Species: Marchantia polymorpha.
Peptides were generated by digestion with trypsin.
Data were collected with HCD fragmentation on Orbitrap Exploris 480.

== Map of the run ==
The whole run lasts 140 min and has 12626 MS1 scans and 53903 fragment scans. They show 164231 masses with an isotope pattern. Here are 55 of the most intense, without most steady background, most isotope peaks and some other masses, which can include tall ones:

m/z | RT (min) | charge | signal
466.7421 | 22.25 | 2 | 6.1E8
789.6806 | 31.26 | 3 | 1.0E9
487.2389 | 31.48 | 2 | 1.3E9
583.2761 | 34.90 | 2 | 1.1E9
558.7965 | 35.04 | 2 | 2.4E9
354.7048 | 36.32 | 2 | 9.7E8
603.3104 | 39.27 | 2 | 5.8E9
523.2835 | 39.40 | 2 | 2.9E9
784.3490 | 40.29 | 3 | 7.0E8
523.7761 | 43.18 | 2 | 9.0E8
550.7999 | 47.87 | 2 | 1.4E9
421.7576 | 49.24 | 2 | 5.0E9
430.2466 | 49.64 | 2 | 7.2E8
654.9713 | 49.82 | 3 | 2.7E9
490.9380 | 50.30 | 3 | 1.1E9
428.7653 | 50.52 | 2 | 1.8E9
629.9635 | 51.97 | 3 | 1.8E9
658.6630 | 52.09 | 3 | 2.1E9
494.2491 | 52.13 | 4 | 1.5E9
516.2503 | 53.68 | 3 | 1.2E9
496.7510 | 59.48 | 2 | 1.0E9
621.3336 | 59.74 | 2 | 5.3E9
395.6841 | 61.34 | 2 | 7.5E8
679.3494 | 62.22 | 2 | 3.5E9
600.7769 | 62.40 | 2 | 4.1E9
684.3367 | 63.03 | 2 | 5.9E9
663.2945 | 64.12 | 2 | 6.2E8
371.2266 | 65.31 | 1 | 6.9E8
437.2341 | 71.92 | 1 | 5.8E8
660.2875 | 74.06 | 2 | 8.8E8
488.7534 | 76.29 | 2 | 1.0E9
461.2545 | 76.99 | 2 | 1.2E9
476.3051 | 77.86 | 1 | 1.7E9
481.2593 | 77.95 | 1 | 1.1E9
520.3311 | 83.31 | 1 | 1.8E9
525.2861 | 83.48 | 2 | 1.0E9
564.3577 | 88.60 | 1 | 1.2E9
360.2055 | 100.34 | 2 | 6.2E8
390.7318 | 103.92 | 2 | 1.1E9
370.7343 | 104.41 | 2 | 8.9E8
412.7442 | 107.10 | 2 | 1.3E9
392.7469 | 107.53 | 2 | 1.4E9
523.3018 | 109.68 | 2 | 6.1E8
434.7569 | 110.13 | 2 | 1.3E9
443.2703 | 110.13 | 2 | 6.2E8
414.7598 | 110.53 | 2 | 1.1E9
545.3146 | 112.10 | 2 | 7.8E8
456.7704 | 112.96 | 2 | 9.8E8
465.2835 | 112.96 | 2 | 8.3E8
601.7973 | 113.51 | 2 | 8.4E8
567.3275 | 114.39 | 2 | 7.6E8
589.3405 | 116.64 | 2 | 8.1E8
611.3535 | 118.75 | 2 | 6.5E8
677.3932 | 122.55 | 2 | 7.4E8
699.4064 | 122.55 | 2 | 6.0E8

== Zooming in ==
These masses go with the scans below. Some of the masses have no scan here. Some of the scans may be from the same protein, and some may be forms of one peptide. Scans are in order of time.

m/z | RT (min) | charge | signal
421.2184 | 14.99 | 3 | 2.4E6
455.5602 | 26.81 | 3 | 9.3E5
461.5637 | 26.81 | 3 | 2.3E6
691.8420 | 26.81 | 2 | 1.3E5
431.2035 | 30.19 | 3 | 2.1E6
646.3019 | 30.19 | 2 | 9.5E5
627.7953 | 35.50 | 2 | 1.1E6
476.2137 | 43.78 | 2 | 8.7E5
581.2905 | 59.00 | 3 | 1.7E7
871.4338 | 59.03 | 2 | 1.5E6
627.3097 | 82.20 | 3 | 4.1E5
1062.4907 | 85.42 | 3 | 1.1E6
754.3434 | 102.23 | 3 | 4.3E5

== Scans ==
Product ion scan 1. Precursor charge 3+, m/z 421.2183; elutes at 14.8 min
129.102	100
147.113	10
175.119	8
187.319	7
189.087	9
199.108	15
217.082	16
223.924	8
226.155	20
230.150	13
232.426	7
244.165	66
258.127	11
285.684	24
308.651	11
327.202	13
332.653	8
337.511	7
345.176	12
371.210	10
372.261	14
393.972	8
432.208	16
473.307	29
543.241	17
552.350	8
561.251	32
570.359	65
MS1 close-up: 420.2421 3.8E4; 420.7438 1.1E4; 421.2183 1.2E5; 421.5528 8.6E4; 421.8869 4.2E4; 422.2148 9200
Fragment matches: 147.113 y1 +K, 244.165 y2 +P, 372.261 y3 +K, 473.307 y4 +T, 570.359 y5 +P, 285.684 y5 2+, 217.082 b2 +TD, 345.176 b3 +K, 432.208 b4 +S, 561.251 b5 +E, 129.102 y1-H2O, 226.155 y2-H2O, 552.350 y5-H2O, 543.241 b5-H2O, 189.087 a2, 199.108 internal-PT, 230.150 internal-TK, 327.202 internal-PTK
Sequences that fit:
1) TDKSEMPTKPK (0.99)
From: RNA helicase (AXG93_1923s1700, A0A176VDJ7)

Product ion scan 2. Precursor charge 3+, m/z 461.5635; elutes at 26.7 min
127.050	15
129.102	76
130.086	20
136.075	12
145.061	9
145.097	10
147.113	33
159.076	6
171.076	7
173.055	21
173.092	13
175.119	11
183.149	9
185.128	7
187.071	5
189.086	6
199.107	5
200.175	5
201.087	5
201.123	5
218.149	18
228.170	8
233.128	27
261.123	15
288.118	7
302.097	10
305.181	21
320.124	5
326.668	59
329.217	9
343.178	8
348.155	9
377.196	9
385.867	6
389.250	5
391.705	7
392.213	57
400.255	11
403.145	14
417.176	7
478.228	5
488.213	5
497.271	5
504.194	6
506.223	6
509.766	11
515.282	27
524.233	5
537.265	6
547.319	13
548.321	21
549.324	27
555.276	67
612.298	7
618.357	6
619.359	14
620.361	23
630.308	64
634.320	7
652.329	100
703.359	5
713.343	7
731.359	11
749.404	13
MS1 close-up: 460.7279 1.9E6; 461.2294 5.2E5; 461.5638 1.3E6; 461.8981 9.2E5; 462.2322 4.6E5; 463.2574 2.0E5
Fragment matches: 147.113 y1 +K, 218.149 y2 +A, 305.181 y3 +S, 392.213 y4 +S, 555.276 y5 +Y, 652.329 y6 +P, 326.668 y6 2+, 228.170 b2 +KV, 329.217 b3 +T, 400.255 b4 +A, 515.282 b5 +D, 630.308 b6 +D, 731.359 b7 +T, 129.102 y1-H2O, 130.086 y1-NH3, 201.123 y2-NH3, 537.265 y5-H2O, 634.320 y6-H2O, 497.271 b5-H2O, 612.298 b6-H2O, 713.343 b7-H2O, 200.175 a2, 703.359 a7, 145.097 internal-TA-CO, 159.076 internal-SA, 173.092 internal-TA, 187.071 internal-AD, 199.107 internal-TP, 233.128 internal-PY-CO, 261.123 internal-PY, 288.118 internal-TAD, 302.097 internal-ADD, 348.155 internal-PYS, 403.145 internal-TADD, 506.223 internal-PYSSA, 136.075 imm Y
Sequences that fit:
1) KVTADDTPYSSAK (0.99)
From: RNA helicase (AXG93_1923s1700, A0A176VDJ7)

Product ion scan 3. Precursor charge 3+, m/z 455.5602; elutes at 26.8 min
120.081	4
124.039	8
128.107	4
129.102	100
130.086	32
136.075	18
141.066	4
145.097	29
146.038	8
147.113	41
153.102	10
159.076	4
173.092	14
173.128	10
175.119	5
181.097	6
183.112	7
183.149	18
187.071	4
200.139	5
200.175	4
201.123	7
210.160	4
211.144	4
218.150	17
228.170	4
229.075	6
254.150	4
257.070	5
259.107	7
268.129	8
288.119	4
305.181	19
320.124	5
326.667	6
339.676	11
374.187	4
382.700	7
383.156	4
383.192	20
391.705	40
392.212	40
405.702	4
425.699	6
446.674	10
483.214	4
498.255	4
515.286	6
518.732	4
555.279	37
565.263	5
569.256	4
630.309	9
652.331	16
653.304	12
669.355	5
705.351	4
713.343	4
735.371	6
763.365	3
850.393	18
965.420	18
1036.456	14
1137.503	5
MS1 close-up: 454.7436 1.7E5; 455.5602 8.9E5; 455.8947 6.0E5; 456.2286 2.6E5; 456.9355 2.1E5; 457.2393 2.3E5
Compared with scan 2, this peptide measures about 18.01 Da lighter. The peaks in common include that scan's b6, y1, y2, y3, y4, y5, y6 and y6 2+. Moved by the same mass: that scan's b7 to 713.343.
Fragment matches: 147.113 y1 +K, 218.150 y2 +A, 305.181 y3 +S, 392.212 y4 +S, 555.279 y5 +Y, 652.331 y6 +P, 326.667 y6 2+, 735.371 y7 +T(-h2o), 850.393 y8 +D, 425.699 y8 2+, 965.420 y9 +D, 483.214 y9 2+, 1036.456 y10 +A, 518.732 y10 2+, 1137.503 y11 +T, 569.256 y11 2+, 228.170 b2 +KV, 515.286 b5 +TAD, 630.309 b6 +D, 713.343 b7 +T(-h2o), 405.702 b8 2+ +P, 129.102 y1-H2O, 130.086 y1-NH3, 200.139 y2-H2O, 201.123 y2-NH3, 210.160 b2-H2O, 211.144 b2-NH3, 498.255 b5-NH3, 565.263 b11-H2O 2+, 200.175 a2, 141.066 internal-SA-H2O, 145.097 internal-TA-CO, 153.102 internal-T(-h2o)P-CO, 159.076 internal-SA, 173.092 internal-TA, 181.097 internal-T(-h2o)P, 187.071 internal-AD, 288.119 internal-TAD, 136.075 imm Y
Sequences that fit:
1) KVTADDT(-h2o)PYSSAK (0.90)
From: RNA helicase (AXG93_1923s1700, A0A176VDJ7)

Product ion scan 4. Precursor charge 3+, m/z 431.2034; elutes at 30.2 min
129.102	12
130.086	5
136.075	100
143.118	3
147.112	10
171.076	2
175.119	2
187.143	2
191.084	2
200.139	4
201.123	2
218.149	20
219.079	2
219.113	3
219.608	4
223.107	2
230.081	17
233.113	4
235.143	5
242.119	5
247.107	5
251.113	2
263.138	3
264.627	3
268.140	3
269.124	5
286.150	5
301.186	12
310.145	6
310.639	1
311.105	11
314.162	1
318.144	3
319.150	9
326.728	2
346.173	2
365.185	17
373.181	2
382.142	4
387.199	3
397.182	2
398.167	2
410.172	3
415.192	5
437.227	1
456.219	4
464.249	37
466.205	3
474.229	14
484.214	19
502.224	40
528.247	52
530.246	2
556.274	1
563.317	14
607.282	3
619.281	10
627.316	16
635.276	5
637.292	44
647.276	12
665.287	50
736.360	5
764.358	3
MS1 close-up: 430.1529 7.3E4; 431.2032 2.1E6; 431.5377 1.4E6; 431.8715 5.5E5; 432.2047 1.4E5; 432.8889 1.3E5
Fragment matches: 147.112 y1 +K, 218.149 y2 +A, 365.185 y3 +M(ox), 528.247 y4 +Y, 264.627 y4 2+, 627.316 y5 +V, 314.162 y5 2+, 286.150 b2 +ER, 415.192 b3 +E, 502.224 b4 +S, 665.287 b5 +Y, 764.358 b6 +V, 129.102 y1-H2O, 130.086 y1-NH3, 200.139 y2-H2O, 201.123 y2-NH3, 301.186 y3-CH4SO, 464.249 y4-CH4SO, 563.317 y5-CH4SO, 268.140 b2-H2O, 269.124 b2-NH3, 397.182 b3-H2O, 398.167 b3-NH3, 484.214 b4-H2O, 647.276 b5-H2O, 387.199 a3, 474.229 a4, 637.292 a5, 736.360 a6, 191.084 internal-M(ox)A-CO, 219.079 internal-M(ox)A, 235.143 internal-YV-CO, 263.138 internal-YV, 311.105 internal-YM(ox), 373.181 internal-RES, 382.142 internal-YM(ox)A, 410.172 internal-VYM(ox), 136.075 imm Y
Sequences that fit:
1) ERESYVYM(ox)AK (0.99)
From: 14-3-3 domain-containing protein (Mp_7g14230, A0AAF6BZG6)

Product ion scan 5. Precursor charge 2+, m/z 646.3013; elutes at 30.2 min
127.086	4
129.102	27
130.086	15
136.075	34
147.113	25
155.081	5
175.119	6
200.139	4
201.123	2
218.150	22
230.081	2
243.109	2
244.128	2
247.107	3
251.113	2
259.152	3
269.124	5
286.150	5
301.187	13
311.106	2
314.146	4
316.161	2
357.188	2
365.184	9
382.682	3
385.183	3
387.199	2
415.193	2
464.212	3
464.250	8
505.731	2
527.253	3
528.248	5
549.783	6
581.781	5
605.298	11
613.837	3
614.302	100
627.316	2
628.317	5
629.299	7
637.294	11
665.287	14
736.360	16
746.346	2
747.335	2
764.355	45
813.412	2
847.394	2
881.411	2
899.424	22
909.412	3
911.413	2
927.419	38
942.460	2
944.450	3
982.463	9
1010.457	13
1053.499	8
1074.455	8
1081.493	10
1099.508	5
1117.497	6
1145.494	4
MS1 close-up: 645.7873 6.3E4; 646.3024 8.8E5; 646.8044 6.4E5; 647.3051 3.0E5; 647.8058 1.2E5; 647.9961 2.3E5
Same neutral mass as scan 4, at another charge and at about the same time. Recurring here: scan 4's b3, b5, b6, y1, y2, y3, y4 and y5.
Fragment matches: 147.113 y1 +K, 218.150 y2 +A, 365.184 y3 +M(ox), 528.248 y4 +Y, 627.316 y5 +V, 581.781 y9 2+, 286.150 b2 +ER, 415.193 b3 +E, 665.287 b5 +SY, 764.355 b6 +V, 382.682 b6 2+, 927.419 b7 +Y, 464.212 b7 2+, 1074.455 b8 +M(ox), 1145.494 b9 +A, 129.102 y1-H2O, 130.086 y1-NH3, 200.139 y2-H2O, 201.123 y2-NH3, 301.187 y3-CH4SO, 464.250 y4-CH4SO, 813.412 y7-CH4SO, 942.460 y8-CH4SO, 549.783 y9-CH4SO 2+, 269.124 b2-NH3, 746.346 b6-H2O, 747.335 b6-NH3, 909.412 b7-H2O, 1010.457 b8-CH4SO, 1081.493 b9-CH4SO, 387.199 a3, 736.360 a6, 899.424 a7, 1117.497 a9, 614.302 parent-CH4SO 2+, 637.294 parent-H2O 2+, 311.106 internal-YM(ox), 136.075 imm Y
Sequences that fit:
1) ERESYVYM(ox)AK (0.99)
From: 14-3-3 domain-containing protein (Mp_7g14230, A0AAF6BZG6)

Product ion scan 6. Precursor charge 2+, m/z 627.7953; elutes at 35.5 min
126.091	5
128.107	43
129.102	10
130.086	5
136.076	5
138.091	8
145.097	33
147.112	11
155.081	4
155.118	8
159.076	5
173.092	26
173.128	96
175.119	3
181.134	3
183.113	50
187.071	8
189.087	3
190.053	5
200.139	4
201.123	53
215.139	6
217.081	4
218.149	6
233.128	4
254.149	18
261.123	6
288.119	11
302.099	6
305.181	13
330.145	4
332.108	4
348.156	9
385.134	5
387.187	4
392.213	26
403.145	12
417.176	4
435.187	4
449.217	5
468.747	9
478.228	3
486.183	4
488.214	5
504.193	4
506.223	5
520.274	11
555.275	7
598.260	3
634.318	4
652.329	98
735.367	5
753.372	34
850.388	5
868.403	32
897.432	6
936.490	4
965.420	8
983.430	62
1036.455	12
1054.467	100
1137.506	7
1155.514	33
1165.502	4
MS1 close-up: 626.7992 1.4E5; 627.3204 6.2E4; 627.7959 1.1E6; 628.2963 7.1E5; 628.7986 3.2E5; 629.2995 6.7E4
Relative to scan 2, this peptide measures about 128.09 Da lighter. Recurring here: scan 2's y1, y2, y3, y4, y5 and y6. Moved by the same mass: scan 2's b3 to 201.123 (b2 here), b5 to 387.187 (b4 here).
Fragment matches: 147.112 y1 +K, 218.149 y2 +A, 305.181 y3 +S, 392.213 y4 +S, 555.275 y5 +Y, 652.329 y6 +P, 753.372 y7 +T, 868.403 y8 +D, 983.430 y9 +D, 1054.467 y10 +A, 1155.514 y11 +T, 201.123 b2 +VT, 387.187 b4 +AD, 129.102 y1-H2O, 130.086 y1-NH3, 200.139 y2-H2O, 634.318 y6-H2O, 735.367 y7-H2O, 850.388 y8-H2O, 965.420 y9-H2O, 1036.455 y10-H2O, 1137.506 y11-H2O, 183.113 b2-H2O, 254.149 b3-H2O, 173.128 a2, 145.097 internal-TA-CO, 155.081 internal-TA-H2O, 159.076 internal-SA, 173.092 internal-TA, 187.071 internal-AD, 189.087 internal-DT-CO, 217.081 internal-DT, 233.128 internal-PY-CO, 261.123 internal-PY, 288.119 internal-TAD, 302.099 internal-ADD, 330.145 internal-PYS-H2O, 332.108 internal-DDT, 348.156 internal-PYS, 403.145 internal-TADD, 435.187 internal-PYSS, 506.223 internal-PYSSA, 136.076 imm Y
Sequences that fit:
1) VTADDTPYSSAK (0.99)
From: RNA helicase (AXG93_1923s1700, A0A176VDJ7)

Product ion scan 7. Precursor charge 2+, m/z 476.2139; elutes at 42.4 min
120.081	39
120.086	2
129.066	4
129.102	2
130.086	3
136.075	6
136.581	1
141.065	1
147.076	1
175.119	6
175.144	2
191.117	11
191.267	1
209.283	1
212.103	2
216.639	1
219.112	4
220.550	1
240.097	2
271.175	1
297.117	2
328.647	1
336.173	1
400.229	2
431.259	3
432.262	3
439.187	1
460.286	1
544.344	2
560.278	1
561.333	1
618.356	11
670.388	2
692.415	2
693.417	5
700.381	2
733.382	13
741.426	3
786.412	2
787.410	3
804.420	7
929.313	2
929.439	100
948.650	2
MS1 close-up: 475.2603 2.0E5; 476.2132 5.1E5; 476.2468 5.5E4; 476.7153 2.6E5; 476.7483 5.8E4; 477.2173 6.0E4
Fragment matches: no assignments
Sequences that fit: no confident match

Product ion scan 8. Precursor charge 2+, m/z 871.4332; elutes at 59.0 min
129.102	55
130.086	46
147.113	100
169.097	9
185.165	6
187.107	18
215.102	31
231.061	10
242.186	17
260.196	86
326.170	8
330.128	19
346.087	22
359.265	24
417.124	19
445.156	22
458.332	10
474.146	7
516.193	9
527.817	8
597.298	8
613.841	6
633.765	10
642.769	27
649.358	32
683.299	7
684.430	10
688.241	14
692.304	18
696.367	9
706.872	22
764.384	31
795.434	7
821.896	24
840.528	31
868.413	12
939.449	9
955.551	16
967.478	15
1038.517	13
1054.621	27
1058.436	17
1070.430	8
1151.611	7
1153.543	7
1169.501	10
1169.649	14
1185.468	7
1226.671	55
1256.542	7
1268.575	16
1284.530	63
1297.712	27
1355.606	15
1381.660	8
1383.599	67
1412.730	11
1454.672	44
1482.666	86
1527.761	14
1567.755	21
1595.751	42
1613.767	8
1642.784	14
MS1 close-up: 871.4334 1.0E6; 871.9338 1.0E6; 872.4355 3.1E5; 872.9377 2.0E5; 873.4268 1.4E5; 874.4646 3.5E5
Fragment matches: 147.113 y1 +K, 260.196 y2 +L, 359.265 y3 +V, 458.332 y4 +V, 684.430 y6 +PE, 840.528 y7 +R, 955.551 y8 +D, 1054.621 y9 +V, 527.817 y9 2+, 1169.649 y10 +D, 1226.671 y11 +G, 613.841 y11 2+, 1297.712 y12 +A, 649.358 y12 2+, 1412.730 y13 +D, 706.872 y13 2+, 1527.761 y14 +D, 764.384 y14 2+, 1642.784 y15 +D, 821.896 y15 2+, 215.102 b2 +VD, 330.128 b3 +D, 445.156 b4 +D, 516.193 b5 +A, 688.241 b7 +GD, 1058.436 b10 +VDR, 1284.530 b12 +PE, 642.769 b12 2+, 1383.599 b13 +V, 692.304 b13 2+, 1482.666 b14 +V, 1595.751 b15 +L, 129.102 y1-H2O, 130.086 y1-NH3, 242.186 y2-H2O, 633.765 b12-H2O 2+, 683.299 b13-H2O 2+, 187.107 a2, 1256.542 a12, 1355.606 a13, 1454.672 a14, 1567.755 a15, 231.061 internal-DD, 326.170 internal-PEV, 346.087 internal-DDD, 417.124 internal-DDDA
Sequences that fit:
1) VDDDAGDVDRPEVVLK (0.99)
From: RNA helicase (AXG93_1923s1700, A0A176VDJ7)

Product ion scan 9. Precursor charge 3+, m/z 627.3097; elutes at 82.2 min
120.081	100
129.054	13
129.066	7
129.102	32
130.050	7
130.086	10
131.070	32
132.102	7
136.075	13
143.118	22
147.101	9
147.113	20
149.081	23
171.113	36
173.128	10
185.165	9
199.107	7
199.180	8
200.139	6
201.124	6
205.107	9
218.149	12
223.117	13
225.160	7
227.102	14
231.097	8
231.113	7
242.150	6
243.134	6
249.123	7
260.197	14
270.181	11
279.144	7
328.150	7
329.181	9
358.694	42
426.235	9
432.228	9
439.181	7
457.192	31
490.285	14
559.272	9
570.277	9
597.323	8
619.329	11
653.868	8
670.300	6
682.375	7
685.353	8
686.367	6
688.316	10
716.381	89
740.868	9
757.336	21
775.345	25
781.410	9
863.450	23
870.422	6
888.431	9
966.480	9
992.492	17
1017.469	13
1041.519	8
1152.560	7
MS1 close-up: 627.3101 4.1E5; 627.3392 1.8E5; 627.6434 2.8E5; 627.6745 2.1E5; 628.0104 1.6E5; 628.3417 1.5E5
Fragment matches: 147.113 y1 +K, 260.197 y2 +I, 490.285 y4 +TE, 619.329 y5 +E, 716.381 y6 +P, 358.694 y6 2+, 863.450 y7 +F, 432.228 y7 2+, 992.492 y8 +E, 559.272 b5, 688.316 b6 +E, 775.345 b7 +S, 888.431 b8 +I, 1017.469 b9 +E, 129.102 y1-H2O, 130.086 y1-NH3, 426.235 b4-H2O, 670.300 b6-H2O, 757.336 b7-H2O, 870.422 b8-H2O, 173.128 internal-SI-CO, 199.107 internal-PE-CO, 201.124 internal-SI, 227.102 internal-PE, 231.097 internal-ET, 243.134 internal-IE, 328.150 internal-PET, 457.192 internal-PETE, 570.277 internal-PETEI, 120.081 imm F
Sequences that fit:
1) SDKLDESIEFPETEIK (0.99)
From: RNA helicase (AXG93_1923s1700, A0A176VDJ7)

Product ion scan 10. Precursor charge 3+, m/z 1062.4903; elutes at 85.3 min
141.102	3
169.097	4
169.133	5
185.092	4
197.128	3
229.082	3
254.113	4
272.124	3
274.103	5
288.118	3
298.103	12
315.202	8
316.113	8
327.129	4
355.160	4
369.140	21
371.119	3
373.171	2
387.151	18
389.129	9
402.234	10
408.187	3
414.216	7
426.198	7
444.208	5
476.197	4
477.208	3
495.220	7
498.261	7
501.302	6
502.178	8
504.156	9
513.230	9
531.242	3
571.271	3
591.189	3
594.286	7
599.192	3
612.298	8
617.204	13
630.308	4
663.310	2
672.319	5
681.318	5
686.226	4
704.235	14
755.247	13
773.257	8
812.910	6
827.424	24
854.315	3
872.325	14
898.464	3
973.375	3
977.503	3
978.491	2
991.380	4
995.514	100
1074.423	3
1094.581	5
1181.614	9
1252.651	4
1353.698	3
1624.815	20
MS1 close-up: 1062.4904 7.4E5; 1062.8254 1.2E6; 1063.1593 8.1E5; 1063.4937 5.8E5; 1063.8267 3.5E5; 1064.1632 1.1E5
Fragment matches: 315.202 y3 +PAK, 402.234 y4 +S, 501.302 y5 +V, 827.424 y8 +PND, 414.216 y8 2+, 898.464 y9 +A, 995.514 y10 +P, 498.261 y10 2+, 1094.581 y11 +V, 1181.614 y12 +S, 1252.651 y13 +A, 1353.698 y14 +T, 1624.815 y17 +PSS, 812.910 y17 2+, 229.082 b2 +(ac)-AD, 316.113 b3 +S, 387.151 b4 +A, 502.178 b5 +D, 617.204 b6 +D, 704.235 b7 +S, 991.380 b10 +SVT, 977.503 y10-H2O, 978.491 y10-NH3, 298.103 b3-H2O, 369.140 b4-H2O, 599.192 b6-H2O, 686.226 b7-H2O, 773.257 b8-H2O, 872.325 b9-H2O, 973.375 b10-H2O, 1074.423 b11-H2O, 288.118 a3, 141.102 internal-PA-CO, 169.097 internal-PA, 169.133 internal-PV-CO, 185.092 internal-PS, 197.128 internal-PV, 254.113 internal-PSS-H2O, 272.124 internal-PSS, 274.103 internal-DSA, 327.129 internal-PND, 373.171 internal-PSST, 389.129 internal-DSAD, 426.198 internal-PNDV, 444.208 internal-PSSTA, 495.220 internal-PAPND, 513.230 internal-PNDVS, 531.242 internal-PSSTAS, 594.286 internal-PAPNDV
Sequences that fit:
1) (ac)-ADSADDSSVTTSADPVPSSTASVPAPNDVSPAK (0.99)
From: RNA helicase (AXG93_1923s1700, A0A176VDJ7)

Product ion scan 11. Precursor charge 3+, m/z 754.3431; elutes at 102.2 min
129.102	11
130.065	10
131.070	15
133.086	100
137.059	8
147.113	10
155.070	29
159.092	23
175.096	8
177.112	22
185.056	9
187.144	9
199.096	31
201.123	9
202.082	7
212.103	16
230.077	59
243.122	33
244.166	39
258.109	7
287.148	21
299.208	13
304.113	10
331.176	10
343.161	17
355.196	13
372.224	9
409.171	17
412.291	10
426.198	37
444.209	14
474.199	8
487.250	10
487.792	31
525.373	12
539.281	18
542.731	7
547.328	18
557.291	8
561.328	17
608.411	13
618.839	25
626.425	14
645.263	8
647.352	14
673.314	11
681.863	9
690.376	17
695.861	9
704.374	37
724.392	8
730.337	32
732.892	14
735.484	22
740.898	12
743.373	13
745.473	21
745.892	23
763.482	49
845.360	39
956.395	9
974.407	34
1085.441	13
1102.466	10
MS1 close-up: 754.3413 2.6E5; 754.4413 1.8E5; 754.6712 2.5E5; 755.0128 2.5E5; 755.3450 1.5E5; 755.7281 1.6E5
Fragment matches: 147.113 y1 +K, 244.166 y2 +P, 372.224 y3 +Q, 487.250 y4 +D, 673.314 y6 +GE, 730.337 y7 +G, 845.360 y8 +D, 974.407 y9 +E, 1102.466 y10 +Q, 230.077 b2 +DN, 343.161 b3 +L, 444.209 b4 +T, 557.291 b5 +L, 743.373 b6 +W, 129.102 y1-H2O, 355.196 y3-NH3, 956.395 y9-H2O, 1085.441 y10-NH3, 542.731 y10-H2O 2+, 426.198 b4-H2O, 539.281 b5-H2O, 202.082 a2, 304.113 internal-TSD, 159.092 imm W
Sequences that fit:
1) DNLTLWTSDLQEDGGEDQPK (0.99)
From: 14-3-3 domain-containing protein (Mp_7g14230, A0AAF6BZG6)

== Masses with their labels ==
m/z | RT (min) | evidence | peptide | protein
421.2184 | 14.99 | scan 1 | TDKSEMPTKPK | RNA helicase (A0A176VDJ7)
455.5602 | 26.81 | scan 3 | KVTADDT(-h2o)PYSSAK | RNA helicase (A0A176VDJ7)
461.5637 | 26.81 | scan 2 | KVTADDTPYSSAK | RNA helicase (A0A176VDJ7)
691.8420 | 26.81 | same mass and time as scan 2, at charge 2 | KVTADDTPYSSAK | RNA helicase (A0A176VDJ7)
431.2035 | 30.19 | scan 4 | ERESYVYM(ox)AK | 14-3-3 domain-containing protein (A0AAF6BZG6)
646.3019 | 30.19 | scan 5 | ERESYVYM(ox)AK | 14-3-3 domain-containing protein (A0AAF6BZG6)
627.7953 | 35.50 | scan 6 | VTADDTPYSSAK | RNA helicase (A0A176VDJ7)
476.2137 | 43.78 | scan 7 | unknown | -
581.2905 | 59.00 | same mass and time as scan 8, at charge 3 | VDDDAGDVDRPEVVLK | RNA helicase (A0A176VDJ7)
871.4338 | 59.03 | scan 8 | VDDDAGDVDRPEVVLK | RNA helicase (A0A176VDJ7)
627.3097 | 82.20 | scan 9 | SDKLDESIEFPETEIK | RNA helicase (A0A176VDJ7)
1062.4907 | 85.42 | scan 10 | (ac)-ADSADDSSVTTSADPVPSSTASVPAPNDVSPAK | RNA helicase (A0A176VDJ7)
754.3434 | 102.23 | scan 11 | DNLTLWTSDLQEDGGEDQPK | 14-3-3 domain-containing protein (A0AAF6BZG6)

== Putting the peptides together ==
- Scans 1, 2, 3, 6, 8, 9 and 10: 6 peptides of RNA helicase (AXG93_1923s1700, A0A176VDJ7). These scans cover residues 2-34, 69-79 and 100-144 of its 548 residues.
- Scans 4, 5 and 11: 2 peptides of 14-3-3 domain-containing protein (Mp_7g14230, A0AAF6BZG6). These scans cover residues 6-15 and 229-248 of its 264 residues.